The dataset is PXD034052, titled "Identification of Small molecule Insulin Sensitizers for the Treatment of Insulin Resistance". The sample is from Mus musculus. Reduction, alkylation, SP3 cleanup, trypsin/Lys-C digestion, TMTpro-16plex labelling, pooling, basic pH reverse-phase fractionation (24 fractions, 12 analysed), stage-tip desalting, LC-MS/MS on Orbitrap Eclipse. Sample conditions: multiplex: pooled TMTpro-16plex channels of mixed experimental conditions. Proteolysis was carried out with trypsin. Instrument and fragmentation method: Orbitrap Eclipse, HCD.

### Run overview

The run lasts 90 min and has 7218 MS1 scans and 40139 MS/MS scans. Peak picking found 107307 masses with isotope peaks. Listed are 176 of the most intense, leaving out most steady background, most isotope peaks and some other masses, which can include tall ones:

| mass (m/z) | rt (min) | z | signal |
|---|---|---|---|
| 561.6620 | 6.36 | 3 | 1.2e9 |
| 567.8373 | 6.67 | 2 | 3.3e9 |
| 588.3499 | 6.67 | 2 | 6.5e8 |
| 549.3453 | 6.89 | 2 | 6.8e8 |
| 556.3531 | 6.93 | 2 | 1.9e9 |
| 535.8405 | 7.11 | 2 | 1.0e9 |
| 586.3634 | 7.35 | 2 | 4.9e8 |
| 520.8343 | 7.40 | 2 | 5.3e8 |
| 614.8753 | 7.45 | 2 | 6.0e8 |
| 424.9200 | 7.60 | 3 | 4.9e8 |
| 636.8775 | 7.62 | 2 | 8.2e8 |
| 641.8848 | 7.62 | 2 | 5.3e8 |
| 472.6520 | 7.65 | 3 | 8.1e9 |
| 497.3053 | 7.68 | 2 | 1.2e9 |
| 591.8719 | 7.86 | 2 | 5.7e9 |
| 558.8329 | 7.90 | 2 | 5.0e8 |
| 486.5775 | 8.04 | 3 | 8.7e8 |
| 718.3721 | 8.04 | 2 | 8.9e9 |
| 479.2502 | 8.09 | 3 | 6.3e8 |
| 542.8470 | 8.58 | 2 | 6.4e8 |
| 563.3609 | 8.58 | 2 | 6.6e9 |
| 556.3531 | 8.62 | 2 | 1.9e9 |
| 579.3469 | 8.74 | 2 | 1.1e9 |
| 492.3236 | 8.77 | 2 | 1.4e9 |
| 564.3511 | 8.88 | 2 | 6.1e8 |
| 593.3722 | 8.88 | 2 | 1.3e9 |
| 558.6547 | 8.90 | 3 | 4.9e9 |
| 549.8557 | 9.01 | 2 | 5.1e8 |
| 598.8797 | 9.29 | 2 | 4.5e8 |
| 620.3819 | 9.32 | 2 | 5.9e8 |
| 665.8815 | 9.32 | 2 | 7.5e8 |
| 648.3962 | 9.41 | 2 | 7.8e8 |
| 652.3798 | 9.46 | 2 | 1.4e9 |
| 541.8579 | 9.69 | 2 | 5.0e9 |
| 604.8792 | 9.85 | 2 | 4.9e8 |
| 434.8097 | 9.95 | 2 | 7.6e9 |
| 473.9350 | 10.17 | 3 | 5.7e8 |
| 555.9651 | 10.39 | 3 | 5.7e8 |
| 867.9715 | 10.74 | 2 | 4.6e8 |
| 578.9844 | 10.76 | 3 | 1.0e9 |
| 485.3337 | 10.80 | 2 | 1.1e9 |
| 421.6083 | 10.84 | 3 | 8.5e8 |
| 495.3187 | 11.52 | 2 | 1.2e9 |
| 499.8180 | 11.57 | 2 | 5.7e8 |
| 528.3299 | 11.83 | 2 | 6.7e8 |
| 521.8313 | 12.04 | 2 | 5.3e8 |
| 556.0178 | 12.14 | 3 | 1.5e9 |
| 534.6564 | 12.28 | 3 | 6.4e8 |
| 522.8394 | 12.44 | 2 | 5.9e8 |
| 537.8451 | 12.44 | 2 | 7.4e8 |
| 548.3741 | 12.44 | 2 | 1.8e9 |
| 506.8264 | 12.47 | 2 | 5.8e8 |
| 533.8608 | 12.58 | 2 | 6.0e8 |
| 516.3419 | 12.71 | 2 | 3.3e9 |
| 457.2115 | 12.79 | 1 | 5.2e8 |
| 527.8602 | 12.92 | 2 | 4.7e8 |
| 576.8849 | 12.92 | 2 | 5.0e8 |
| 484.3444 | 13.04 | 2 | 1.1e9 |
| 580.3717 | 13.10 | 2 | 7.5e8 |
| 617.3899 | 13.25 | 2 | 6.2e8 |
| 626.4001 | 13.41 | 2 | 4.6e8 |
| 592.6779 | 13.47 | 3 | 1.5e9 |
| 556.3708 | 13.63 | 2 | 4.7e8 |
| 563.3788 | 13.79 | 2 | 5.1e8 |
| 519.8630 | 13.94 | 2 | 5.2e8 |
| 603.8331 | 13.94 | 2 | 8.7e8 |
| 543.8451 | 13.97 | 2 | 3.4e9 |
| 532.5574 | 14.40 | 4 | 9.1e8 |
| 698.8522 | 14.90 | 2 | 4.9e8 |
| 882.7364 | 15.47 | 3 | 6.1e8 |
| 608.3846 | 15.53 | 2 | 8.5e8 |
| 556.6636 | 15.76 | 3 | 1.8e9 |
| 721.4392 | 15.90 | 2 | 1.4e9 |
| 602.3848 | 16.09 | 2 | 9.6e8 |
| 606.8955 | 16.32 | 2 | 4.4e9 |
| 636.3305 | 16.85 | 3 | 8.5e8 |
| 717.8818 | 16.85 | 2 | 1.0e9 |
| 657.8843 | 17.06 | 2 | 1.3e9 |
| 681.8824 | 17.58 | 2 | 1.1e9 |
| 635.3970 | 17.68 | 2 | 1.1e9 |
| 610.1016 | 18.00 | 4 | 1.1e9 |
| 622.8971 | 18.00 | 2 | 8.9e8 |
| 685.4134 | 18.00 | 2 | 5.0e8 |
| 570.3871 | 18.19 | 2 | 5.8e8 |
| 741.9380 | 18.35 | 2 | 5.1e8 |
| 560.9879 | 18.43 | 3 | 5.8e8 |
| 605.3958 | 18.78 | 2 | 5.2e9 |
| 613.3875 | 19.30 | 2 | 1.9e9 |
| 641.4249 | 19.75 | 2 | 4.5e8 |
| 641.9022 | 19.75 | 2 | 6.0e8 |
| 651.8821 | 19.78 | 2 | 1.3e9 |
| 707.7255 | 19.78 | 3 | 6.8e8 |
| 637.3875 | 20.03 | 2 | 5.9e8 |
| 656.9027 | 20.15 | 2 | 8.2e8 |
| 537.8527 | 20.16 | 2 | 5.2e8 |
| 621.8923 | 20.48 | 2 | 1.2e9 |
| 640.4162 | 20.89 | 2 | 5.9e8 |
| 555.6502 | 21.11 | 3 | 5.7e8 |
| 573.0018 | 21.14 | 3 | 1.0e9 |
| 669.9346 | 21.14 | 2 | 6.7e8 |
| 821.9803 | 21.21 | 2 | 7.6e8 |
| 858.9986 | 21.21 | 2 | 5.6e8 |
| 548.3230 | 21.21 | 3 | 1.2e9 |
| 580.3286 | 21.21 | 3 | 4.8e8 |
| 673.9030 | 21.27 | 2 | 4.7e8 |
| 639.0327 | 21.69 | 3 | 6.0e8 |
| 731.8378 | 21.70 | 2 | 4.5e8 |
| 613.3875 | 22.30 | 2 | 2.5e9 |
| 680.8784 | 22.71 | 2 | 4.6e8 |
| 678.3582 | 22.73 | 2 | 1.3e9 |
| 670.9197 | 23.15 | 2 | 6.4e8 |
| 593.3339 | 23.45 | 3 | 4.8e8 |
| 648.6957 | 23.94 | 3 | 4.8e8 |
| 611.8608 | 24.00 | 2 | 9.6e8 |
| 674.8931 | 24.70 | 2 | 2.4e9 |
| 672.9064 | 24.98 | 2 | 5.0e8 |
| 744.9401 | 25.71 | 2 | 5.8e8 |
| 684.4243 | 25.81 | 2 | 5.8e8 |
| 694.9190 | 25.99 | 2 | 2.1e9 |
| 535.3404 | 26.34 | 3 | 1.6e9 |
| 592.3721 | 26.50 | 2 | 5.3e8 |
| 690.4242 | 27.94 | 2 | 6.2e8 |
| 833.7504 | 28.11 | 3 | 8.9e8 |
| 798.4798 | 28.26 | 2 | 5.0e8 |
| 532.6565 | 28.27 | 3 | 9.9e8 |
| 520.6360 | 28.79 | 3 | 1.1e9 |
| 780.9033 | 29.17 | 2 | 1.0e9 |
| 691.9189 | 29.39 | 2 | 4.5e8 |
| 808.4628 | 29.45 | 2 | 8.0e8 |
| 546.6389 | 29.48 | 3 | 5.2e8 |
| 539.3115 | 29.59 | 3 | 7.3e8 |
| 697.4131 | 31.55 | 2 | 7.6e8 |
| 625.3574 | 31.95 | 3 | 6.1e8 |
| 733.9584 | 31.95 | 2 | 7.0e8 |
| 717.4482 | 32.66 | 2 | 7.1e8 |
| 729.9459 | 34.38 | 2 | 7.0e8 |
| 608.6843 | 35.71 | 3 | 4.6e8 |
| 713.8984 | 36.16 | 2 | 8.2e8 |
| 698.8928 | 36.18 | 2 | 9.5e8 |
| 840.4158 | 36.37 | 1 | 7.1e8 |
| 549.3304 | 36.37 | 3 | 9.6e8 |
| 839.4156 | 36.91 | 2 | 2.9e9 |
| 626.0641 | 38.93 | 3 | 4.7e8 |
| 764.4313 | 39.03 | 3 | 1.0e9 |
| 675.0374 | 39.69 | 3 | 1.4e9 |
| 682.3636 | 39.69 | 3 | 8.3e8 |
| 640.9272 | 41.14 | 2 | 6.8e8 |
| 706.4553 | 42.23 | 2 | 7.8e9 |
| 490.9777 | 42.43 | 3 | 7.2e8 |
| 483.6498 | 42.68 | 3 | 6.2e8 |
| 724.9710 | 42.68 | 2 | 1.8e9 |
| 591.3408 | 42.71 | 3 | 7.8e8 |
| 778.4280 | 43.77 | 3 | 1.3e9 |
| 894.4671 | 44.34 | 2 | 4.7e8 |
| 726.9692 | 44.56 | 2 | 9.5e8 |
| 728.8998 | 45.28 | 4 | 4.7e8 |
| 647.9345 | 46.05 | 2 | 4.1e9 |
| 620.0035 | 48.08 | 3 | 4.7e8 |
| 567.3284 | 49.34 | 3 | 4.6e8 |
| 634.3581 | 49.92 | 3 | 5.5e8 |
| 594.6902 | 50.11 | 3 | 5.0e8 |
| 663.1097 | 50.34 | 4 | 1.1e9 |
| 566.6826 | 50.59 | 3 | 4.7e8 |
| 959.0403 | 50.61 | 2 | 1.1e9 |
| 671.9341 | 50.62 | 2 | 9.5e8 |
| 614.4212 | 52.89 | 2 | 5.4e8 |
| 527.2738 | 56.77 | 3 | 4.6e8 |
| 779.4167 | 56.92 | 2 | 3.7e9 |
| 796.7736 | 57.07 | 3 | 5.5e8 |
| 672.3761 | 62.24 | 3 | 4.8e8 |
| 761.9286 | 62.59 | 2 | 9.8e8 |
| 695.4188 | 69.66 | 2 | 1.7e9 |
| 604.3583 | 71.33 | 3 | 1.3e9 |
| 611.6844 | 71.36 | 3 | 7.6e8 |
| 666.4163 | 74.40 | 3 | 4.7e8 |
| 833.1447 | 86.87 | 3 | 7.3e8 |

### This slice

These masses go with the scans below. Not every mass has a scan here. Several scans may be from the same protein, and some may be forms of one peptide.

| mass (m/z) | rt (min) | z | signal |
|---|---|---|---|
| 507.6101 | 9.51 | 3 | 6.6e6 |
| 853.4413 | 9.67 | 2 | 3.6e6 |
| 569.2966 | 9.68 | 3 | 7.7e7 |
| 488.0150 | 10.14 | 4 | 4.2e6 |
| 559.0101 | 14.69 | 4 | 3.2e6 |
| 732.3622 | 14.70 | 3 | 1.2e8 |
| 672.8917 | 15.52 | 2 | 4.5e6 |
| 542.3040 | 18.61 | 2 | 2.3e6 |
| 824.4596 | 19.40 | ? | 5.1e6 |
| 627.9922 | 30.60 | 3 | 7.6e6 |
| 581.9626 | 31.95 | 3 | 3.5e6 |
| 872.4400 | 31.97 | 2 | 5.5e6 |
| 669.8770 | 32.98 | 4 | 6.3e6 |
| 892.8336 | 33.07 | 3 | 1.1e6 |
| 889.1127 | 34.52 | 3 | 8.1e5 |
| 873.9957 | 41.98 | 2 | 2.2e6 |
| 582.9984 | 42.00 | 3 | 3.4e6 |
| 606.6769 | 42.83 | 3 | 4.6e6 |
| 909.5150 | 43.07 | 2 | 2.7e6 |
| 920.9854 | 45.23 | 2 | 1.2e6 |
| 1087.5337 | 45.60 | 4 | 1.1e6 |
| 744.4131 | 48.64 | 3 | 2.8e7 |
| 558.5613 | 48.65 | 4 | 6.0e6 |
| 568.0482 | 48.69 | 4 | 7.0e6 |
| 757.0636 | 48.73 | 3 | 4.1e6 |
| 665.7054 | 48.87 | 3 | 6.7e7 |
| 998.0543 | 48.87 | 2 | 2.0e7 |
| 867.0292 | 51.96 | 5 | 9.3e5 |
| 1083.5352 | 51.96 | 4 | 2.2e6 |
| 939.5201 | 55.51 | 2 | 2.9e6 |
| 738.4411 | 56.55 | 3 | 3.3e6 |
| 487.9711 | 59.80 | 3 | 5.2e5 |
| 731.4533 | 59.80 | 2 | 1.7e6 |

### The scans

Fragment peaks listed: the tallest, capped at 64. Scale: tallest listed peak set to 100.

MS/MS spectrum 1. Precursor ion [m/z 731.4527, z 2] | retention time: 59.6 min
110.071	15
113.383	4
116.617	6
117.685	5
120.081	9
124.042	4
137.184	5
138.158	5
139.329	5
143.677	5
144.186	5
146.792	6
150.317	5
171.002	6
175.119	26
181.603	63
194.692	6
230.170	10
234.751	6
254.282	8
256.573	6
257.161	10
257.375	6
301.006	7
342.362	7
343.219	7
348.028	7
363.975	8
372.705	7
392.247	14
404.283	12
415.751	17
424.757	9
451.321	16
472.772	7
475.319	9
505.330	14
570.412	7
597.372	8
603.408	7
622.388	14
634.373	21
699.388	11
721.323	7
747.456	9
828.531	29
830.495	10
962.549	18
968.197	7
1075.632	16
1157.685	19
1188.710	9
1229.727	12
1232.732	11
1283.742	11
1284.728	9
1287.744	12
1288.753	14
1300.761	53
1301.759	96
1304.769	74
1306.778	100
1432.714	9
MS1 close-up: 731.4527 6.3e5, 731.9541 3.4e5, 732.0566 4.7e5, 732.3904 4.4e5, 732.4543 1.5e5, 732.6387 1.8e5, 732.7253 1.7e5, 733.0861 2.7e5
ID: (tmtpro)-SIELTNLLVR
Posterior probability: 0.99
What each peak is: 175.119 [y1] | 828.531 [y7] | 392.247 [b1] | 505.330 [b2] | 634.373 [b3] | 747.456 [b4] | 962.549 [b6] | 1075.632 [b7] | 1188.710 [b8] | 257.161 [y2-NH3] | 597.372 [y5-NH3] | 830.495 [b5-H2O]

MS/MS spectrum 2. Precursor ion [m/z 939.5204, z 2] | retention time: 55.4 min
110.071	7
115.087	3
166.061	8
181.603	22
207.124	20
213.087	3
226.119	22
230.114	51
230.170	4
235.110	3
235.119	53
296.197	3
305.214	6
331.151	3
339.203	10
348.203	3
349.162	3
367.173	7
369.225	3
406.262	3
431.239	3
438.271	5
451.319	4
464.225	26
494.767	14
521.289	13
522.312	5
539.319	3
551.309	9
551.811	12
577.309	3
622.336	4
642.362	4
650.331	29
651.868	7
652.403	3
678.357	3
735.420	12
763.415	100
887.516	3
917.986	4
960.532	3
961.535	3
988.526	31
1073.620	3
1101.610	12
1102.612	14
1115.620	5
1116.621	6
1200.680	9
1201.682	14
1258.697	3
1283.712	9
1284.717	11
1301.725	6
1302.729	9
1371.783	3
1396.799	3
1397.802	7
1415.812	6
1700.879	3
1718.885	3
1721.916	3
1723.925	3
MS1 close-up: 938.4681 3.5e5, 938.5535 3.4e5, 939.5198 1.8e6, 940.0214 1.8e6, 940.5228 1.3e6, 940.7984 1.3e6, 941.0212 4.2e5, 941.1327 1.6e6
ID: (tmtpro)-TDELPQLVTLPHPN
Posterior probability: 0.99
What each peak is: 230.114 [y2] | 367.173 [y3] | 464.225 [y4] | 577.309 [y5] | 678.357 [y6] | 1115.620 [y10] | 406.262 [b1] | 521.289 [b2] | 650.331 [b3] | 763.415 [b4] | 988.526 [b6] | 1101.610 [b7] | 1200.680 [b8] | 1301.725 [b9] | 213.087 [y2-NH3] | 349.162 [y3-H2O] | 1283.712 [b9-H2O] | 1396.799 [b10-H2O] | 622.336 [a3] | 735.420 [a4] | 960.532 [a6] | 1073.620 [a7] | 207.124 [int(PH-CO)] | 226.119 [int(PQ)] | 235.119 [int(PH)] | 339.203 [int(LPQ)] | 348.203 [int(LPH)] | 438.271 [int(PQLV)] | 539.319 [int(PQLVT)] | 652.403 [int(PQLVTL)] | 110.071 [imm H] | 305.214 [cleaved tag] | 1102.612 [b7 isotope] | 1116.621 [y10 isotope] | 1284.717 [b9-H2O isotope] | 1302.729 [b9 isotope]

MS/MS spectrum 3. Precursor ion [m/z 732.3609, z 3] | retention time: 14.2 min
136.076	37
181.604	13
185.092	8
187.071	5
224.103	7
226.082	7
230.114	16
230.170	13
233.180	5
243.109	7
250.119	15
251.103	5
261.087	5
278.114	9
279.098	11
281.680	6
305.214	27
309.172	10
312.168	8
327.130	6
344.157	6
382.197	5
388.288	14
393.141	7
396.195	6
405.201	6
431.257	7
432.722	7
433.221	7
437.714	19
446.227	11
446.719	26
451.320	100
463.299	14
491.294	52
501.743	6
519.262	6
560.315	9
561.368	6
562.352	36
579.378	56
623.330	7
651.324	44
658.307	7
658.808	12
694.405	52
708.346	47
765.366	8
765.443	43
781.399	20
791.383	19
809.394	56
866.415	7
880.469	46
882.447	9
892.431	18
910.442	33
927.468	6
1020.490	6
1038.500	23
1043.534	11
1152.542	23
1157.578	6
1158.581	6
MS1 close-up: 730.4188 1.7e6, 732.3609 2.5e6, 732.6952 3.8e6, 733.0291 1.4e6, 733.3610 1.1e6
ID: (tmtpro)-WC(cam)GTTQNYDADQK(tmtpro)
Posterior probability: 0.99
What each peak is: 451.320 [y1] | 579.378 [y2] | 694.405 [y3] | 765.443 [y4] | 880.469 [y5] | 1043.534 [y6] | 1157.578 [y7] | 491.294 [b1] | 651.324 [b2] | 708.346 [b3] | 809.394 [b4] | 910.442 [b5] | 1038.500 [b6] | 1152.542 [b7] | 561.368 [y2-H2O] | 562.352 [y2-NH3] | 281.680 [y2-NH3++] | 791.383 [b4-H2O] | 892.431 [b5-H2O] | 1020.490 [b6-H2O] | 463.299 [a1] | 623.330 [a2] | 781.399 [a4] | 882.447 [a5] | 187.071 [int(DA)] | 230.114 [int(TQ)] | 243.109 [int(QN)] | 250.119 [int(NY-CO)] | 251.103 [int(YD-CO)] | 278.114 [int(NY)] | 279.098 [int(YD)] | 344.157 [int(TQN)] | 393.141 [int(NYD)] | 136.076 [imm Y] | 305.214 [cleaved tag] | 1158.581 [y7 isotope]

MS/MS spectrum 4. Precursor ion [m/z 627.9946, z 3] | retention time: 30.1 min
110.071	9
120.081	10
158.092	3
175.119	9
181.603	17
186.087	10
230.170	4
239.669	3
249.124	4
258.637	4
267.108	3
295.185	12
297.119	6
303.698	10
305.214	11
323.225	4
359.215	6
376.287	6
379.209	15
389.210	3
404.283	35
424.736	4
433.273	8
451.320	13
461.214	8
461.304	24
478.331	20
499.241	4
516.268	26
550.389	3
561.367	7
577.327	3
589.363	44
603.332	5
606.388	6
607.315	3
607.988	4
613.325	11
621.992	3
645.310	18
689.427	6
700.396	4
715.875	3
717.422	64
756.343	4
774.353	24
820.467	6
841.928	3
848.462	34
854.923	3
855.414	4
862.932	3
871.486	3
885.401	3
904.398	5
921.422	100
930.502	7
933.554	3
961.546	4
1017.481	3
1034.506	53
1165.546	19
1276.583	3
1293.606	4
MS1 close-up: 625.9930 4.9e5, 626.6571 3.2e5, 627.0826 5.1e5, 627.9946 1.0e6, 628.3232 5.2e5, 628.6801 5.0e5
ID: (tmtpro)-VGQQMIFEEHGFR
Posterior probability: 0.99
What each peak is: 175.119 [y1] | 379.209 [y3] | 516.268 [y4] | 258.637 [y4++] | 645.310 [y5] | 774.353 [y6] | 921.422 [y7] | 461.214 [y7++] | 1034.506 [y8] | 1165.546 [y9] | 1293.606 [y10] | 404.283 [b1] | 461.304 [b2] | 589.363 [b3] | 717.422 [b4] | 848.462 [b5] | 961.546 [b6] | 158.092 [y1-NH3] | 499.241 [y4-NH3] | 756.343 [y6-H2O] | 904.398 [y7-NH3] | 1017.481 [y8-NH3] | 1276.583 [y10-NH3] | 700.396 [b4-NH3] | 376.287 [a1] | 561.367 [a3] | 689.427 [a4] | 820.467 [a5] | 933.554 [a6] | 621.992 [p-H2O+++] | 186.087 [int(GQ)] | 267.108 [int(EH)] | 110.071 [imm H] | 120.081 [imm F] | 305.214 [cleaved tag]

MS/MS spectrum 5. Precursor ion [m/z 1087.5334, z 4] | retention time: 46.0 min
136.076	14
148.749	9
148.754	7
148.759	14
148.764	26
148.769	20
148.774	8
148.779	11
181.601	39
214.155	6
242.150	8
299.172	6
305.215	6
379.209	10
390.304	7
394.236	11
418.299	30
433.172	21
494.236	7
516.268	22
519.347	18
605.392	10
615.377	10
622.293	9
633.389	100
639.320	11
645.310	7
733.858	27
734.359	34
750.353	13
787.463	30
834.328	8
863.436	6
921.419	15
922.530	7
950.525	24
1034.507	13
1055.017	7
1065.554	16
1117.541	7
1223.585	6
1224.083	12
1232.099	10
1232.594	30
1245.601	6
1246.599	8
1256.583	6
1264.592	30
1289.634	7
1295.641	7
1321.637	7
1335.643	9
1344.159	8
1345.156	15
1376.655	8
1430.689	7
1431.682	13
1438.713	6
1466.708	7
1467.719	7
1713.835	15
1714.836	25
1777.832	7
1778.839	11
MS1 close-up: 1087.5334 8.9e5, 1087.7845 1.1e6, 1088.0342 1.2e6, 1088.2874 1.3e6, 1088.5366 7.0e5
Against scan 4, the neutral mass is about 2465.14 Da heavier. Recurring here: that scan's y3, y4, y5, y7 and y8.
ID: (tmtpro)-ITNPGYDTENGIQLPGTTHQQPSVGQQM(ox)IFEEHGFR
Posterior probability: 0.70
Alternative assignments: (tmtpro)-ITNPGYDTENGIQLP(ox)GTTHQQPSVGQQMIFEEHGFR (confidence 0.10); (tmtpro)-ITNPGYDTENGIQLPGTTHQQP(ox)SVGQQMIFEEHGFR (confidence 0.10)
The site of the modification is ambiguous.
What each peak is (best match): 379.209 [y3] | 516.268 [y4] | 645.310 [y5] | 921.419 [y7] | 1034.507 [y8] | 1777.832 [y15] | 418.299 [b1] | 519.347 [b2] | 633.389 [b3] | 787.463 [b5] | 950.525 [b6] | 1065.554 [b7] | 1295.641 [b9] | 1466.708 [b11] | 1713.835 [b29++] | 1117.541 [y9-CH4SO] | 1245.601 [y10-CH4SO] | 1430.689 [y12-CH4SO] | 615.377 [b3-H2O] | 390.304 [a1] | 605.392 [a3] | 922.530 [a6] | 1438.713 [a11] | 214.155 [int(IQ-CO)] | 242.150 [int(IQ)] | 299.172 [int(GIQ)] | 433.172 [int(PGYD)] | 494.236 [int(PGTTH)] | 622.293 [int(PGTTHQ)] | 136.076 [imm Y] | 305.215 [cleaved tag] | 1246.599 [y10-CH4SO isotope] | 1467.719 [b11 isotope] | 1778.839 [y15 isotope]

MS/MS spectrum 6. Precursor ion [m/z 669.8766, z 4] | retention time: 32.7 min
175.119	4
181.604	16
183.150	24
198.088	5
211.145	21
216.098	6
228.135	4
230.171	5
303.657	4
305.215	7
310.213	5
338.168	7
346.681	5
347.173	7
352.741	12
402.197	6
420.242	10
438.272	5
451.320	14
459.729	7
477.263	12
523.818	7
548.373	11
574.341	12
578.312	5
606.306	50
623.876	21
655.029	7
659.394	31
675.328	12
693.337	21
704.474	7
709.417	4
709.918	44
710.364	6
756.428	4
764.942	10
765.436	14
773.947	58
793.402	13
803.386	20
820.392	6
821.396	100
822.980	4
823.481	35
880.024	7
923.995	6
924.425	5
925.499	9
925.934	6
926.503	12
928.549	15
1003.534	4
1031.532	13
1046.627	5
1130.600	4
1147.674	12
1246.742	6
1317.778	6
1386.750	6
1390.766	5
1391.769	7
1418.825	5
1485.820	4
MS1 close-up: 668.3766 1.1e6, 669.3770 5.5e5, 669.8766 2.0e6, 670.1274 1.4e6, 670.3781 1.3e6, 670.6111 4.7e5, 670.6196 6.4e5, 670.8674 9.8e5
ID: (tmtpro)-N(deam)GESQPLVQTAVTNIDRPK(tmtpro)
Posterior probability: 0.99
What each peak is: 451.320 [y1] | 548.373 [y2] | 704.474 [y3] | 352.741 [y3++] | 1046.627 [y6] | 523.818 [y6++] | 1147.674 [y7] | 574.341 [y7++] | 1246.742 [y8] | 623.876 [y8++] | 1317.778 [y9] | 659.394 [y9++] | 1418.825 [y10] | 709.918 [y10++] | 773.947 [y11++] | 823.481 [y12++] | 880.024 [y13++] | 928.549 [y14++] | 420.242 [b1] | 477.263 [b2] | 606.306 [b3] | 693.337 [b4] | 821.396 [b5] | 1031.532 [b7] | 1130.600 [b8] | 764.942 [y11-H2O++] | 765.436 [y11-NH3++] | 675.328 [b4-H2O] | 803.386 [b5-H2O] | 578.312 [a3] | 793.402 [a5] | 1003.534 [a7] | 183.150 [int(PL-CO)] | 198.088 [int(SQ-H2O)] | 211.145 [int(PL)] | 216.098 [int(SQ)] | 228.135 [int(VQ)] | 310.213 [int(PLV)] | 438.272 [int(QPLV)] | 305.215 [cleaved tag]

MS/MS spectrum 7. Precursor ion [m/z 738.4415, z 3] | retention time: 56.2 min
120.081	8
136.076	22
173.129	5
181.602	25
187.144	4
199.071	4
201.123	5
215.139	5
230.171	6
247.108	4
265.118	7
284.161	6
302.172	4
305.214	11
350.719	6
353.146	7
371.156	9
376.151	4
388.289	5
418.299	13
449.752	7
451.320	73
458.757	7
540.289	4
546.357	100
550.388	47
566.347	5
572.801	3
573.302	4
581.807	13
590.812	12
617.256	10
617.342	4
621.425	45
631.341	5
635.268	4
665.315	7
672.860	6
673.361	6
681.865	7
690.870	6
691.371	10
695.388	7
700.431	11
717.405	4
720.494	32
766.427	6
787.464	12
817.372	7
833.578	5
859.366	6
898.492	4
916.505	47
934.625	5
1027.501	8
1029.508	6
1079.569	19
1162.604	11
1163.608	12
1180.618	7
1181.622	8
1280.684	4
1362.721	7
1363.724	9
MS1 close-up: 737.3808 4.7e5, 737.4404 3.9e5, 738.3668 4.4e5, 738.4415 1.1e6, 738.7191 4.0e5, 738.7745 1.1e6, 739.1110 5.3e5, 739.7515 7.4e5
ID: (tmtpro)-LQPGSEYTVTLVAVK(tmtpro)
Posterior probability: 0.99
What each peak is: 451.320 [y1] | 550.388 [y2] | 621.425 [y3] | 720.494 [y4] | 833.578 [y5] | 934.625 [y6] | 418.299 [b1] | 546.357 [b2] | 700.431 [b4] | 787.464 [b5] | 916.505 [b6] | 1079.569 [b7] | 1180.618 [b8] | 1162.604 [b8-H2O] | 1362.721 [b10-H2O] | 173.129 [int(TV-CO)] | 187.144 [int(TL-CO)] | 201.123 [int(TV)] | 215.139 [int(TL)] | 247.108 [int(YT-H2O)] | 265.118 [int(YT)] | 284.161 [int(TVT-H2O)] | 302.172 [int(TVT)] | 371.156 [int(PGSE)] | 635.268 [int(PGSEYT)] | 136.076 [imm Y] | 305.214 [cleaved tag] | 1163.608 [b8-H2O isotope] | 1181.622 [b8 isotope] | 1363.724 [b10-H2O isotope]

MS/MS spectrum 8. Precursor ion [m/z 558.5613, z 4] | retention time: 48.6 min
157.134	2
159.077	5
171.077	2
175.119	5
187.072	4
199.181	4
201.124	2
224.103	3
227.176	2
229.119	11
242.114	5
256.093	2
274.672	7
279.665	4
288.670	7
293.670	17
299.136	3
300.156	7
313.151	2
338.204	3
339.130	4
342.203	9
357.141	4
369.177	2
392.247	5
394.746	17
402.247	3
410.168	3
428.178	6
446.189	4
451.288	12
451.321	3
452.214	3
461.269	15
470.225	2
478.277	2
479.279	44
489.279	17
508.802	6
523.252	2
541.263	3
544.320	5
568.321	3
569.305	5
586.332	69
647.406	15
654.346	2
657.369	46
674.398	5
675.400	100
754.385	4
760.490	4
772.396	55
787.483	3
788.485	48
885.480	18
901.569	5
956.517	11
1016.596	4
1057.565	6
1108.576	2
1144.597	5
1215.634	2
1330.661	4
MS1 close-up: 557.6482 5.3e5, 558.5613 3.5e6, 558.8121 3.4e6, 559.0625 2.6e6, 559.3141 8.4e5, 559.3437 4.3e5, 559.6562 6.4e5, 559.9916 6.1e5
ID: (tmtpro)-SSPVIIDASTAIDAPSNLR
Posterior probability: 0.99
What each peak is: 175.119 [y1] | 402.247 [y3] | 489.279 [y4] | 586.332 [y5] | 293.670 [y5++] | 657.369 [y6] | 772.396 [y7] | 885.480 [y8] | 956.517 [y9] | 1057.565 [y10] | 1144.597 [y11] | 1215.634 [y12] | 1330.661 [y13] | 392.247 [b1] | 479.279 [b2] | 675.400 [b4] | 788.485 [b5] | 901.569 [b6] | 1016.596 [b7] | 568.321 [y5-H2O] | 569.305 [y5-NH3] | 754.385 [y7-H2O] | 461.269 [b2-H2O] | 451.288 [a2] | 647.406 [a4] | 760.490 [a5] | 159.077 [int(AS)] | 187.072 [int(DA)] | 199.181 [int(II-CO)] | 201.124 [int(ID-CO)] | 227.176 [int(II)] | 229.119 [int(ID)] | 299.136 [int(PSN)] | 300.156 [int(IDA)] | 342.203 [int(IID)]

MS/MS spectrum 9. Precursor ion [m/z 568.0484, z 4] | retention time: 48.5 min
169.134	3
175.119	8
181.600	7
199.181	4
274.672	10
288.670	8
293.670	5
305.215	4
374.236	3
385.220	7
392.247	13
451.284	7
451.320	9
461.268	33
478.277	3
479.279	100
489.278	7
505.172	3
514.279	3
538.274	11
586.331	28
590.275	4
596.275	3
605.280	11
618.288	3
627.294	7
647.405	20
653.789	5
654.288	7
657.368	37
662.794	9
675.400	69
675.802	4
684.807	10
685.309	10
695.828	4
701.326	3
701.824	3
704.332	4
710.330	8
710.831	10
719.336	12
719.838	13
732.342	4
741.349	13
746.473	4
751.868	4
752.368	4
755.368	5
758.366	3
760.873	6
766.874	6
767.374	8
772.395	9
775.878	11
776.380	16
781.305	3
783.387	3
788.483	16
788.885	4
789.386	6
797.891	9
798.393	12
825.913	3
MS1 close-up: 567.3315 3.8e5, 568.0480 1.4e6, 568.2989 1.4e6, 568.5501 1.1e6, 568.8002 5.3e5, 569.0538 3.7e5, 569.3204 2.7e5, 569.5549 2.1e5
Compared with scan 8, this peptide measures about 37.95 Da heavier. Recurring here: that scan's b2, b4, b5, y1, y4, y5, y5++ and y6.
ID: (tmtpro)-SSPVIIDASTAIDAPSNLR, carrying a calcium ion in place of two protons (+37.947 Da) at an undetermined site
Posterior probability: 0.90
What each peak is: 175.119 [y1] | 489.278 [y4] | 586.331 [y5] | 293.670 [y5++] | 657.368 [y6] | 627.294 [y12++] | 684.807 [y13++] | 741.349 [y14++] | 797.891 [y15++] | 392.247 [b1] | 479.279 [b2] | 675.400 [b4] | 788.483 [b5] | 385.220 [y3-NH3] | 618.288 [y12-H2O++] | 675.802 [y13-H2O++] | 732.342 [y14-H2O++] | 788.885 [y15-H2O++] | 461.268 [b2-H2O] | 451.284 [a2] | 647.405 [a4] | 305.215 [cleaved tag] | 685.309 [y13++ isotope] | 789.386 [y15-H2O++ isotope] | 798.393 [y15++ isotope]

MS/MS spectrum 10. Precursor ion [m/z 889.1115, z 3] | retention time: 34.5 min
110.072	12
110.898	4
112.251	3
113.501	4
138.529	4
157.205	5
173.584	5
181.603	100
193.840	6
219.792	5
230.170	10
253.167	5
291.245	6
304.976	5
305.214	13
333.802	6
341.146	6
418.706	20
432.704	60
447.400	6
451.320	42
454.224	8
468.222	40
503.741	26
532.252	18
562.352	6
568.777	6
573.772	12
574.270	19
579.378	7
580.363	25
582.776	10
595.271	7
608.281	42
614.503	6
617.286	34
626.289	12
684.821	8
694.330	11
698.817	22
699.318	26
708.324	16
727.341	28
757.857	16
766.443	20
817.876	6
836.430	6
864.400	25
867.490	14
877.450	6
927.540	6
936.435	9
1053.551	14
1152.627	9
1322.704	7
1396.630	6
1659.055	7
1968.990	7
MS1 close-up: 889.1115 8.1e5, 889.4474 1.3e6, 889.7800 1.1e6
ID: (tmtpro)-C(cam)FDHAAGTSYVVGETWEK(tmtpro)
Posterior probability: 0.99
What each peak is: 451.320 [y1] | 580.363 [y2] | 766.443 [y3] | 867.490 [y4] | 1053.551 [y6] | 1152.627 [y7] | 727.341 [b3] | 864.400 [b4] | 432.704 [b4++] | 468.222 [b5++] | 503.741 [b6++] | 532.252 [b7++] | 582.776 [b8++] | 626.289 [b9++] | 562.352 [y2-H2O] | 573.772 [b8-H2O++] | 617.286 [b9-H2O++] | 1396.630 [b10-H2O] | 698.817 [b10-H2O++] | 110.072 [imm H] | 305.214 [cleaved tag] | 699.318 [b10-H2O++ isotope]

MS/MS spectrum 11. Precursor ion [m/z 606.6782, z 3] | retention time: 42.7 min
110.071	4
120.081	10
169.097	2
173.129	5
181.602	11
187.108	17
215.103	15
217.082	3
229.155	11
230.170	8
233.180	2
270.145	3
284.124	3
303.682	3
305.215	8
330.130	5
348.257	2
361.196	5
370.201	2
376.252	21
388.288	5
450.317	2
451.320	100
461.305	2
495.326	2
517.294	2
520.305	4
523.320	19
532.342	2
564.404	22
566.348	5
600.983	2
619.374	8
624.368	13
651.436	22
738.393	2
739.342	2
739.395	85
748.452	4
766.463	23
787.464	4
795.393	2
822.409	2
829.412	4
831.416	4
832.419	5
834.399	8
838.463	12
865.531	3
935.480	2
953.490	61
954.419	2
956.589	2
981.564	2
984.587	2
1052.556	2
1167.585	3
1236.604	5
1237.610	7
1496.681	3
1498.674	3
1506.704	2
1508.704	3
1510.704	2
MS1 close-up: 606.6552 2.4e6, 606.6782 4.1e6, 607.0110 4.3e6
ID: (tmtpro)-AFTDVDVDSIK(tmtpro)
Posterior probability: 0.99
What each peak is: 451.320 [y1] | 564.404 [y2] | 651.436 [y3] | 766.463 [y4] | 865.531 [y5] | 376.252 [b1] | 523.320 [b2] | 624.368 [b3] | 739.395 [b4] | 838.463 [b5] | 953.490 [b6] | 1052.556 [b7] | 1167.585 [b8] | 748.452 [y4-H2O] | 935.480 [b6-H2O] | 1236.604 [b9-H2O] | 348.257 [a1] | 495.326 [a2] | 187.108 [int(DV-CO)] | 215.103 [int(DV)] | 217.082 [int(TD)] | 330.130 [int(DVD)] | 120.081 [imm F] | 305.215 [cleaved tag] | 1237.610 [b9-H2O isotope]

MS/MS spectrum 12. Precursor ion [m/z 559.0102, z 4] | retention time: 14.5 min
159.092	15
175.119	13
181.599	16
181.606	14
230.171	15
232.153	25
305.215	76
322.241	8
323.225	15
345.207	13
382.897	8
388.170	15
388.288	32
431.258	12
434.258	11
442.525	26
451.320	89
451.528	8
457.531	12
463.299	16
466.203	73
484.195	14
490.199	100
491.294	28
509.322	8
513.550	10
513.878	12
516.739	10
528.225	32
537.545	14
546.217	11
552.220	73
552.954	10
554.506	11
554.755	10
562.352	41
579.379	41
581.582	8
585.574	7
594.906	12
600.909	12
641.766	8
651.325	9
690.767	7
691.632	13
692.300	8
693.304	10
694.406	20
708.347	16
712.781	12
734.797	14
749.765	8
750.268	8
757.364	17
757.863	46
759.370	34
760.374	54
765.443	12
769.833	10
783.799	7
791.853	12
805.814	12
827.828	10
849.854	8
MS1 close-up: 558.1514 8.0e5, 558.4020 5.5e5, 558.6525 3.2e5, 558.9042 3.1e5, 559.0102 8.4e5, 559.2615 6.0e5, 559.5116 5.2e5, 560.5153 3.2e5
Against scan 3, the neutral mass is about 37.95 Da heavier. The peaks in common include scan 3's b1, b2, b3, y1, y2, y3 and y4.
ID: (tmtpro)-WC(cam)GTTQNYDADQK(tmtpro), carrying a calcium ion in place of two protons (+37.947 Da) at an undetermined site
Posterior probability: 0.90
What each peak is: 451.320 [y1] | 579.379 [y2] | 694.406 [y3] | 765.443 [y4] | 791.853 [y11++] | 491.294 [b1] | 651.325 [b2] | 708.347 [b3] | 562.352 [y2-NH3] | 463.299 [a1] | 554.506 [p-H2O++++] | 554.755 [p-NH3++++] | 159.092 [imm W] | 305.215 [cleaved tag]

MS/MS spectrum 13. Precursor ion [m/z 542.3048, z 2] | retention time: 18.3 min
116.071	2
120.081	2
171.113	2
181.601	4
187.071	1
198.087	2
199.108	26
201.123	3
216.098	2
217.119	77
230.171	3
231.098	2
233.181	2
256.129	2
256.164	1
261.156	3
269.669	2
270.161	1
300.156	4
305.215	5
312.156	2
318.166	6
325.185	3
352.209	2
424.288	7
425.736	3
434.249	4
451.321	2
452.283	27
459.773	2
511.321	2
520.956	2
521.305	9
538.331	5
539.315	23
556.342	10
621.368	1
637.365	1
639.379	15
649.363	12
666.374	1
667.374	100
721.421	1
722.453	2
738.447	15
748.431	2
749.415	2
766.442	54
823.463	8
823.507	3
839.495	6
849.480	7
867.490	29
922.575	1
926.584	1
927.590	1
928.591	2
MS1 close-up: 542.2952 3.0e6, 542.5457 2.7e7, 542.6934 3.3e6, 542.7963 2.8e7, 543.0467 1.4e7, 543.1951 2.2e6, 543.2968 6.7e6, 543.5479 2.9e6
ID: (tmtpro)-FSQVTPT
Posterior probability: 0.98
What each peak is: 217.119 [y2] | 318.166 [y3] | 452.283 [b1] | 539.315 [b2] | 667.374 [b3] | 766.442 [b4] | 867.490 [b5] | 199.108 [y2-H2O] | 300.156 [y3-H2O] | 521.305 [b2-H2O] | 649.363 [b3-H2O] | 748.431 [b4-H2O] | 749.415 [b4-NH3] | 849.480 [b5-H2O] | 424.288 [a1] | 511.321 [a2] | 639.379 [a3] | 738.447 [a4] | 839.495 [a5] | 198.087 [int(SQ-H2O)] | 201.123 [int(VT)] | 216.098 [int(SQ)] | 120.081 [imm F] | 305.215 [cleaved tag]

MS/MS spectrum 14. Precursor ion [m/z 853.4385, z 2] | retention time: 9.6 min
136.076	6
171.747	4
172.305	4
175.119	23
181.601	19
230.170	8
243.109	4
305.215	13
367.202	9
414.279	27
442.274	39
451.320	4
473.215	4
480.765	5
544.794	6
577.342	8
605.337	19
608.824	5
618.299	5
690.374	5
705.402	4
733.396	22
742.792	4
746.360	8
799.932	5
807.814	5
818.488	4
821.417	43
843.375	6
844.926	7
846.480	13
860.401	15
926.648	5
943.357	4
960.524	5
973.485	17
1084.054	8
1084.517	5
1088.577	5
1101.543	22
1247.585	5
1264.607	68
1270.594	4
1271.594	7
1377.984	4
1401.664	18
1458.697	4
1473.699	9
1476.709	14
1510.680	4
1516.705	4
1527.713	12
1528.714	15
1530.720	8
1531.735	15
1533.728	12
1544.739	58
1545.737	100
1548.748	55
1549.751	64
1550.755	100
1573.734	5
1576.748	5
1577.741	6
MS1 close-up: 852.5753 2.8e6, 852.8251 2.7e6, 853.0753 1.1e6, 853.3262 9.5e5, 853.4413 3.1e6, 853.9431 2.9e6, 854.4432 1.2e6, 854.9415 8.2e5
ID: (tmtpro)-HYQINQQWER
Posterior probability: 0.99
What each peak is: 175.119 [y1] | 618.299 [y4] | 746.360 [y5] | 860.401 [y6] | 973.485 [y7] | 1101.543 [y8] | 1264.607 [y9] | 442.274 [b1] | 605.337 [b2] | 733.396 [b3] | 846.480 [b4] | 960.524 [b5] | 480.765 [b5++] | 1088.577 [b6] | 544.794 [b6++] | 608.824 [b7++] | 473.215 [y3-NH3] | 843.375 [y6-NH3] | 1084.517 [y8-NH3] | 1247.585 [y9-NH3] | 414.279 [a1] | 577.342 [a2] | 705.402 [a3] | 818.488 [a4] | 844.926 [p-NH3++] | 136.076 [imm Y] | 305.215 [cleaved tag]

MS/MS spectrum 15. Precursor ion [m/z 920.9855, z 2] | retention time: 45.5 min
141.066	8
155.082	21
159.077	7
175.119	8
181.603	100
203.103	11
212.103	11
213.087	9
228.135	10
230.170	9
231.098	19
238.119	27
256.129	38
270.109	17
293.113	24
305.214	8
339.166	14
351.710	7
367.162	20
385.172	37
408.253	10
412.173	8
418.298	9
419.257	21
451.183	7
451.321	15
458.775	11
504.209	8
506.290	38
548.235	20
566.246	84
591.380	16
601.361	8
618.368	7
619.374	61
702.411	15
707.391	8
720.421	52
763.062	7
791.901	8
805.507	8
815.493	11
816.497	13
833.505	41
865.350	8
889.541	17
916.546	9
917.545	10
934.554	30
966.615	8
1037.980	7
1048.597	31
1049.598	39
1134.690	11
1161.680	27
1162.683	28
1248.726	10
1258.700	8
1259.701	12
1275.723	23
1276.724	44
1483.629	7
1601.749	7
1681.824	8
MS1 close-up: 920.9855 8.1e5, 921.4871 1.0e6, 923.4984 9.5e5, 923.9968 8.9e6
ID: (tmtpro)-NSITLTNLNPGTEY
Posterior probability: 0.99
What each peak is: 412.173 [y3] | 566.246 [y5] | 419.257 [b1] | 506.290 [b2] | 619.374 [b3] | 720.421 [b4] | 833.505 [b5] | 934.554 [b6] | 1048.597 [b7] | 1161.680 [b8] | 1275.723 [b9] | 293.113 [y2-H2O] | 451.183 [y4-H2O] | 548.235 [y5-H2O] | 601.361 [b3-H2O] | 702.411 [b4-H2O] | 815.493 [b5-H2O] | 916.546 [b6-H2O] | 1258.700 [b9-NH3] | 591.380 [a3] | 805.507 [a5] | 141.066 [int(GT-H2O)] | 155.082 [int(PG)] | 159.077 [int(GT)] | 203.103 [int(TE-CO)] | 212.103 [int(NP)] | 213.087 [int(TE-H2O)] | 228.135 [int(NL)] | 231.098 [int(TE)] | 238.119 [int(PGT-H2O)] | 256.129 [int(PGT)] | 385.172 [int(PGTE)] | 305.214 [cleaved tag] | 917.545 [b6-H2O isotope] | 1049.598 [b7 isotope] | 1162.683 [b8 isotope] | 1259.701 [b9-NH3 isotope]

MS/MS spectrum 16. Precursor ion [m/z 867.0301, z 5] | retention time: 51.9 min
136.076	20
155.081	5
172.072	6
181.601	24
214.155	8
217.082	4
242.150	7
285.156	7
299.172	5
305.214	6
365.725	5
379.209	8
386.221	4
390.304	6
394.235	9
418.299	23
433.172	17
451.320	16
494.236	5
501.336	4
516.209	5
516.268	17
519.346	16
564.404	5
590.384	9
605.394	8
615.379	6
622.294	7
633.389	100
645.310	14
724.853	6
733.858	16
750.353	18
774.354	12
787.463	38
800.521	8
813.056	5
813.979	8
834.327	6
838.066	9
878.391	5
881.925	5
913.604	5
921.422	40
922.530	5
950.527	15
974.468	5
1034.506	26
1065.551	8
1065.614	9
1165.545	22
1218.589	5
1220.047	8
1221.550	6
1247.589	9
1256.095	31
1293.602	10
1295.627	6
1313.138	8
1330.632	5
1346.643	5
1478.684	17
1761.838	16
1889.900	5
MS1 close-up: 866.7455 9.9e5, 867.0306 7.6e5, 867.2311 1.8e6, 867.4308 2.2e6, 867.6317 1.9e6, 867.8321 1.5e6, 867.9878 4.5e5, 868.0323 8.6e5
Relative to scan 4, this peptide measures about 2449.15 Da heavier. Shared peaks include scan 4's y3, y4, y5, y6, y7, y8, y9 and y10.
ID: (tmtpro)-ITNPGYDTENGIQLPGTTHQQPSVGQQMIFEEHGFR
Posterior probability: 0.99
What each peak is: 379.209 [y3] | 516.268 [y4] | 645.310 [y5] | 774.354 [y6] | 921.422 [y7] | 1034.506 [y8] | 1165.545 [y9] | 1293.602 [y10] | 1478.684 [y12] | 1761.838 [y15] | 1889.900 [y16] | 1256.095 [y22++] | 418.299 [b1] | 519.346 [b2] | 633.389 [b3] | 787.463 [b5] | 950.527 [b6] | 1065.551 [b7] | 1247.589 [y22-NH3++] | 501.336 [b2-H2O] | 615.379 [b3-H2O] | 390.304 [a1] | 605.394 [a3] | 922.530 [a6] | 155.081 [int(PG)] | 172.072 [int(NG)] | 214.155 [int(IQ-CO)] | 217.082 [int(DT)] | 242.150 [int(IQ)] | 285.156 [int(NGI)] | 299.172 [int(GIQ)] | 433.172 [int(PGYD)] | 494.236 [int(PGTTH)] | 622.294 [int(PGTTHQ)] | 136.076 [imm Y] | 305.214 [cleaved tag]

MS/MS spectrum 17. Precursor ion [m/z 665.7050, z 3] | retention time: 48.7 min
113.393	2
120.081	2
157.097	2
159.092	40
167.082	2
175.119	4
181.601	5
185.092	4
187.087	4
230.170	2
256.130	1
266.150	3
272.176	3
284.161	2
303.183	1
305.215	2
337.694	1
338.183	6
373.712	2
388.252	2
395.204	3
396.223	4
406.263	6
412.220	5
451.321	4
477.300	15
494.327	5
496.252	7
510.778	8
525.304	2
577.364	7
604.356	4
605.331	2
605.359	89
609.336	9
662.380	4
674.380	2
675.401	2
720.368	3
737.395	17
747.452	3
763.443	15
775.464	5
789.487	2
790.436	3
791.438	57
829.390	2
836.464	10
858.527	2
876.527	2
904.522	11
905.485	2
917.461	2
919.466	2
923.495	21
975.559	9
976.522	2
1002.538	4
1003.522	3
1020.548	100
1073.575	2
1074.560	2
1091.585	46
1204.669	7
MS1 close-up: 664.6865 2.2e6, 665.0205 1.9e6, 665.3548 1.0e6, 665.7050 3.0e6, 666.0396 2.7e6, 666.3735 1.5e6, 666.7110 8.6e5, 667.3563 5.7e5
ID: (tmtpro)-TAQWIAPSVQLTGYR
Posterior probability: 0.99
What each peak is: 175.119 [y1] | 338.183 [y2] | 395.204 [y3] | 496.252 [y4] | 609.336 [y5] | 737.395 [y6] | 836.464 [y7] | 923.495 [y8] | 1020.548 [y9] | 510.778 [y9++] | 1091.585 [y10] | 1204.669 [y11] | 406.263 [b1] | 477.300 [b2] | 605.359 [b3] | 791.438 [b4] | 904.522 [b5] | 975.559 [b6] | 720.368 [y6-NH3] | 905.485 [y8-H2O] | 1002.538 [y9-H2O] | 1003.522 [y9-NH3] | 1073.575 [y10-H2O] | 1074.560 [y10-NH3] | 577.364 [a3] | 763.443 [a4] | 876.527 [a5] | 157.097 [int(PS-CO)] | 167.082 [int(PS-H2O)] | 185.092 [int(PS)] | 256.130 [int(APS)] | 266.150 [int(PSV-H2O)] | 284.161 [int(PSV)] | 412.220 [int(PSVQ)] | 525.304 [int(PSVQL)] | 159.092 [imm W] | 305.215 [cleaved tag]

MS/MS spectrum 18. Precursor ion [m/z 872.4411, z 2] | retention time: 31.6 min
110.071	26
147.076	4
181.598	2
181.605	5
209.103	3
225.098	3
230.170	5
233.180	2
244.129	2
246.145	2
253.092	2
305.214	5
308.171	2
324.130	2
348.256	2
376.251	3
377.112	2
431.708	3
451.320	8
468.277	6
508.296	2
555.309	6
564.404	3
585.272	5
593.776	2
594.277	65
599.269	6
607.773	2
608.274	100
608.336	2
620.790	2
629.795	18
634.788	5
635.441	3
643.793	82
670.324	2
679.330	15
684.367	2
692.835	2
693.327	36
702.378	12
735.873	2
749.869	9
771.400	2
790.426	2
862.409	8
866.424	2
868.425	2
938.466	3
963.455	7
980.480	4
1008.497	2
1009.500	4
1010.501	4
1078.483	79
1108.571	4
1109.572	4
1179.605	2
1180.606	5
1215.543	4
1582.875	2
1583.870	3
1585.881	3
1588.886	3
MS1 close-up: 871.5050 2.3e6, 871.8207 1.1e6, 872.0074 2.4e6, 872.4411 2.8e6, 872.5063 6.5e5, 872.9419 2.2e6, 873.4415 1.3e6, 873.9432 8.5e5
ID: (tmtpro)-YSFC(cam)TDHAVLVQ
Posterior probability: 0.99
What each peak is: 147.076 [y1] | 246.145 [y2] | 468.277 [b1] | 555.309 [b2] | 702.378 [b3] | 862.409 [b4] | 963.455 [b5] | 1078.483 [b6] | 1215.543 [b7] | 608.274 [b7++] | 643.793 [b8++] | 693.327 [b9++] | 749.869 [b10++] | 629.795 [y11-H2O++] | 684.367 [b3-H2O] | 599.269 [b7-H2O++] | 634.788 [b8-H2O++] | 209.103 [int(HA)] | 225.098 [int(DH-CO)] | 253.092 [int(DH)] | 308.171 [int(HAV)] | 324.130 [int(DHA)] | 377.112 [int(C(cam)TD)] | 110.071 [imm H] | 305.214 [cleaved tag]

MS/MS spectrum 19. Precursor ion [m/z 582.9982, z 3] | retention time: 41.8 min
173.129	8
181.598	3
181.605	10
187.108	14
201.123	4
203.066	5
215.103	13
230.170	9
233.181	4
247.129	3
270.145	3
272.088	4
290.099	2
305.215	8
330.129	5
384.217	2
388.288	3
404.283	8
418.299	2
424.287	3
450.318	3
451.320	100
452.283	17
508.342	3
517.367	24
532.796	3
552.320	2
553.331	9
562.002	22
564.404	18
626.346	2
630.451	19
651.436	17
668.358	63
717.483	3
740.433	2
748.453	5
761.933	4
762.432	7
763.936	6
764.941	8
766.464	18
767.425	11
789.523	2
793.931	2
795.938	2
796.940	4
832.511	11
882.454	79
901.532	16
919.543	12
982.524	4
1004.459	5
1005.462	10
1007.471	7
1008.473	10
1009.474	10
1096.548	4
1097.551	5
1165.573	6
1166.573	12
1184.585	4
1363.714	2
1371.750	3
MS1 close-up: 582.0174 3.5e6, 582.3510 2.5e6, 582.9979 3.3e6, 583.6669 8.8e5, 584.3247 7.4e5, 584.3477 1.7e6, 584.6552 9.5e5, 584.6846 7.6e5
Relative to scan 11, this peptide measures about 71.04 Da lighter. The peaks in common include that scan's y1, y2, y3 and y4. Shifted by that mass: scan 11's b2 to 452.283 (b1 here), b3 to 553.331 (b2 here), b4 to 668.358 (b3 here), b5 to 767.425 (b4 here), b6 to 882.454 (b5 here).
ID: (tmtpro)-FTDVDVDSIK(tmtpro)
Posterior probability: 0.99
What each peak is: 451.320 [y1] | 564.404 [y2] | 651.436 [y3] | 766.464 [y4] | 452.283 [b1] | 553.331 [b2] | 668.358 [b3] | 767.425 [b4] | 882.454 [b5] | 1096.548 [b7] | 748.453 [y4-H2O] | 1165.573 [b8-H2O] | 424.287 [a1] | 173.129 [int(SI-CO)] | 187.108 [int(DV-CO)] | 201.123 [int(SI)] | 203.066 [int(DS)] | 215.103 [int(DV)] | 330.129 [int(DVD)] | 305.215 [cleaved tag] | 1097.551 [b7 isotope]

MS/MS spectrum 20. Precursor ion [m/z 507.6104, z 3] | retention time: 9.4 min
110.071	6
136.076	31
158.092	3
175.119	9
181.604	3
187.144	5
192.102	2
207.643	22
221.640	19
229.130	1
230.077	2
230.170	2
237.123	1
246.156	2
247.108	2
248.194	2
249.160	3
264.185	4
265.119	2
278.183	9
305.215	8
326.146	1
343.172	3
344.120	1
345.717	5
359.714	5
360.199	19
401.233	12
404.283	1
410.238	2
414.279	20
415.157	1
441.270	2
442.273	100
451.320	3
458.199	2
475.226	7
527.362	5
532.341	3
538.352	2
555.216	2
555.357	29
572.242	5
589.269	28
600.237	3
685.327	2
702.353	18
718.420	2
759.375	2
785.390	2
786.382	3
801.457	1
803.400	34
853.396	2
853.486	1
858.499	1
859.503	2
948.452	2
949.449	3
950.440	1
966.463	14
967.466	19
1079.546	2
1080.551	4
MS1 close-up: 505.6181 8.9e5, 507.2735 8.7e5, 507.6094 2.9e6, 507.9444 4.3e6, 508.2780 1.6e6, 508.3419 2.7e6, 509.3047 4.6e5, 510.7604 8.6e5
ID: (tmtpro)-HLYTLNDNAR
Posterior probability: 0.99
What each peak is: 175.119 [y1] | 246.156 [y2] | 360.199 [y3] | 475.226 [y4] | 589.269 [y5] | 702.353 [y6] | 803.400 [y7] | 966.463 [y8] | 1079.546 [y9] | 442.273 [b1] | 221.640 [b1++] | 555.357 [b2] | 278.183 [b2++] | 718.420 [b3] | 359.714 [b3++] | 410.238 [b4++] | 158.092 [y1-NH3] | 229.130 [y2-NH3] | 343.172 [y3-NH3] | 458.199 [y4-NH3] | 572.242 [y5-NH3] | 685.327 [y6-NH3] | 785.390 [y7-H2O] | 948.452 [y8-H2O] | 801.457 [b4-H2O] | 401.233 [b4-H2O++] | 414.279 [a1] | 527.362 [a2] | 230.077 [int(ND)] | 237.123 [int(YT-CO)] | 247.108 [int(YT-H2O)] | 265.119 [int(YT)] | 344.120 [int(NDN)] | 415.157 [int(NDNA)] | 110.071 [imm H] | 136.076 [imm Y] | 305.215 [cleaved tag]

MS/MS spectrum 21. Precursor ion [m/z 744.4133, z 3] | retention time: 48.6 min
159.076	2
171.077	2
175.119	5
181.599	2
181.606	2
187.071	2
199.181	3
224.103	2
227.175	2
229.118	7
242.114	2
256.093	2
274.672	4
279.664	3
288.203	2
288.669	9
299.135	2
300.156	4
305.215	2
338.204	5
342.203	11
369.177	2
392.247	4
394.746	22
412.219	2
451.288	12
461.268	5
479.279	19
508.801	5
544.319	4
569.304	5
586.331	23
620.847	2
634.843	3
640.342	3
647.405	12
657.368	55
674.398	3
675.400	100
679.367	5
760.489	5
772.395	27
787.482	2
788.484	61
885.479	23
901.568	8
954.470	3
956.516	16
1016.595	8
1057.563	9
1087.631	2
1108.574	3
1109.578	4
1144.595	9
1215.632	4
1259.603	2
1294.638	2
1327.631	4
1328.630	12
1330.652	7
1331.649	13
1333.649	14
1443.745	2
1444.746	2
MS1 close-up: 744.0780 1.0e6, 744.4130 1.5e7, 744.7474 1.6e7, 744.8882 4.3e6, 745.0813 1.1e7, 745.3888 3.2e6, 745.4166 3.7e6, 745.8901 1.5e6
The same neutral mass as scan 8, at another charge and at about the same time. Recurring here: scan 8's y6, y7, y8, y9, y10, y11, y12 and y13.
ID: (tmtpro)-SSPVIIDASTAIDAPSNLR
Posterior probability: 0.99
What each peak is: 175.119 [y1] | 288.203 [y2] | 586.331 [y5] | 657.368 [y6] | 772.395 [y7] | 885.479 [y8] | 956.516 [y9] | 1057.563 [y10] | 1144.595 [y11] | 1215.632 [y12] | 1330.652 [y13] | 1443.745 [y14] | 392.247 [b1] | 479.279 [b2] | 675.400 [b4] | 788.484 [b5] | 901.568 [b6] | 1016.595 [b7] | 1087.631 [b8] | 569.304 [y5-NH3] | 640.342 [y6-NH3] | 461.268 [b2-H2O] | 451.288 [a2] | 647.405 [a4] | 760.489 [a5] | 159.076 [int(AS)] | 187.071 [int(DA)] | 199.181 [int(II-CO)] | 227.175 [int(II)] | 229.118 [int(ID)] | 299.135 [int(PSN)] | 300.156 [int(IDA)] | 342.203 [int(IID)] | 412.219 [int(PSNL)] | 305.215 [cleaved tag] | 1444.746 [y14 isotope]

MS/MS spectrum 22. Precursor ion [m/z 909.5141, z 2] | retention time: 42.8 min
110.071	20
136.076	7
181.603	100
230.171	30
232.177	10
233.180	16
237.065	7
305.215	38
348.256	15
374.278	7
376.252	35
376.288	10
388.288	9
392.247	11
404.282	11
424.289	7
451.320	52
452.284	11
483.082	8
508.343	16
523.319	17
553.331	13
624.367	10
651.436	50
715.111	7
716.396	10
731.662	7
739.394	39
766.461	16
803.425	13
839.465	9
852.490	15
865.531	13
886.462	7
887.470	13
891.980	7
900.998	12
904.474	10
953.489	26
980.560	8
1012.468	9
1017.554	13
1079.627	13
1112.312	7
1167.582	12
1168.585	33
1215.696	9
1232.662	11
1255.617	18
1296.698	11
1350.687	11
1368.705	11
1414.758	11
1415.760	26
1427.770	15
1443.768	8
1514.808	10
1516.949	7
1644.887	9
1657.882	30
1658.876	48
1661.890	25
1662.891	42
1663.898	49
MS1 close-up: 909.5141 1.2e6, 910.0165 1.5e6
The same neutral mass as scan 11, at another charge and at about the same time. The peaks in common include that scan's b3, b4, b6, b8, y1, y3, y4 and y5.
ID: (tmtpro)-AFTDVDVDSIK(tmtpro)
Posterior probability: 0.99
What each peak is: 451.320 [y1] | 651.436 [y3] | 766.461 [y4] | 865.531 [y5] | 980.560 [y6] | 1079.627 [y7] | 376.252 [b1] | 523.319 [b2] | 624.367 [b3] | 739.394 [b4] | 953.489 [b6] | 1167.582 [b8] | 348.256 [a1] | 900.998 [p-NH3++] | 305.215 [cleaved tag]

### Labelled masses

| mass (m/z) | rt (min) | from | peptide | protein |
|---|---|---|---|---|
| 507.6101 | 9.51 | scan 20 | (tmtpro)-HLYTLNDNAR | Fn1 |
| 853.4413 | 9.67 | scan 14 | (tmtpro)-HYQINQQWER | Fn1 |
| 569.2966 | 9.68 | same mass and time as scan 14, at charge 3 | (tmtpro)-HYQINQQWER | Fn1 |
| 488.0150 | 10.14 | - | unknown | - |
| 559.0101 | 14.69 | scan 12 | (tmtpro)-WC(cam)GTTQNYDADQK(tmtpro) and a calcium ion in place of two protons (+37.947 Da), position not fixed by the fragments | Fn1 |
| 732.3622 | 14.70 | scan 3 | (tmtpro)-WC(cam)GTTQNYDADQK(tmtpro) | Fn1 |
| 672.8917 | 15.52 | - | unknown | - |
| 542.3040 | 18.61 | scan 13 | (tmtpro)-FSQVTPT | Fn1 |
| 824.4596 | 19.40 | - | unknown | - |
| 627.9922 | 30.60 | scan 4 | (tmtpro)-VGQQMIFEEHGFR | Fn1 |
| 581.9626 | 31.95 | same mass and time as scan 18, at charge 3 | (tmtpro)-YSFC(cam)TDHAVLVQ | Fn1 |
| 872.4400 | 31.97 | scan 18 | (tmtpro)-YSFC(cam)TDHAVLVQ | Fn1 |
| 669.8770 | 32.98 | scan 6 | (tmtpro)-N(deam)GESQPLVQTAVTNIDRPK(tmtpro) | Fn1 |
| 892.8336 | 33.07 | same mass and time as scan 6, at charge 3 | (tmtpro)-N(deam)GESQPLVQTAVTNIDRPK(tmtpro) | Fn1 |
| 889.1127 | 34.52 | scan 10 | (tmtpro)-C(cam)FDHAAGTSYVVGETWEK(tmtpro) | Fn1 |
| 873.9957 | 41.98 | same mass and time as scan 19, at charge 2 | (tmtpro)-FTDVDVDSIK(tmtpro) | Fn1 |
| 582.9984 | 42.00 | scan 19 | (tmtpro)-FTDVDVDSIK(tmtpro) | Fn1 |
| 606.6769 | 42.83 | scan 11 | (tmtpro)-AFTDVDVDSIK(tmtpro) | Fn1 |
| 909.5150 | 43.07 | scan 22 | (tmtpro)-AFTDVDVDSIK(tmtpro) | Fn1 |
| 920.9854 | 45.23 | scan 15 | (tmtpro)-NSITLTNLNPGTEY | Fn1 |
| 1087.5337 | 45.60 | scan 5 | (tmtpro)-ITNPGYDTENGIQLPGTTHQQPSVGQQM(ox)IFEEHGFR (site uncertain) | Fn1 |
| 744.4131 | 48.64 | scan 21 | (tmtpro)-SSPVIIDASTAIDAPSNLR | Fn1 |
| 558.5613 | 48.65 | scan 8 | (tmtpro)-SSPVIIDASTAIDAPSNLR | Fn1 |
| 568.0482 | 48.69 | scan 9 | (tmtpro)-SSPVIIDASTAIDAPSNLR + a calcium ion in place of two protons (+37.947 Da) (site open) | Fn1 |
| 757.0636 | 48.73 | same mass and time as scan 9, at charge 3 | (tmtpro)-SSPVIIDASTAIDAPSNLR, carrying a calcium ion in place of two protons (+37.947 Da) at an undetermined site | Fn1 |
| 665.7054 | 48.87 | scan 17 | (tmtpro)-TAQWIAPSVQLTGYR | Fn1 |
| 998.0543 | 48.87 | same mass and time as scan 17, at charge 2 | (tmtpro)-TAQWIAPSVQLTGYR | Fn1 |
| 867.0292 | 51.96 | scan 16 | (tmtpro)-ITNPGYDTENGIQLPGTTHQQPSVGQQMIFEEHGFR | Fn1 |
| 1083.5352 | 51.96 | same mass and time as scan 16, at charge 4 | (tmtpro)-ITNPGYDTENGIQLPGTTHQQPSVGQQMIFEEHGFR | Fn1 |
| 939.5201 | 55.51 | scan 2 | (tmtpro)-TDELPQLVTLPHPN | Fn1 |
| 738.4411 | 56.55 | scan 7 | (tmtpro)-LQPGSEYTVTLVAVK(tmtpro) | Fn1 |
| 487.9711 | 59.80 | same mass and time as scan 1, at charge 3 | (tmtpro)-SIELTNLLVR | Fn1 |
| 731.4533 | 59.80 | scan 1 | (tmtpro)-SIELTNLLVR | Fn1 |

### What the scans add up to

- Scans 1, 2, 3, 4, 5, 6, 7, 8, 9, 10, 11, 12, 13, 14, 15, 16, 17, 18, 19, 20, 21 and 22: 17 peptides of Fibronectin (Fn1, P11276). These scans cover residues 59-68, 187-204, 398-409, 445-457, 1055-1069, 1382-1391, 1501-1514, 1708-1726, 1729-1739, 1820-1826, 1829-1843, 1972-2000, 2081-2094 and 2113-2148 of its 2477 residues.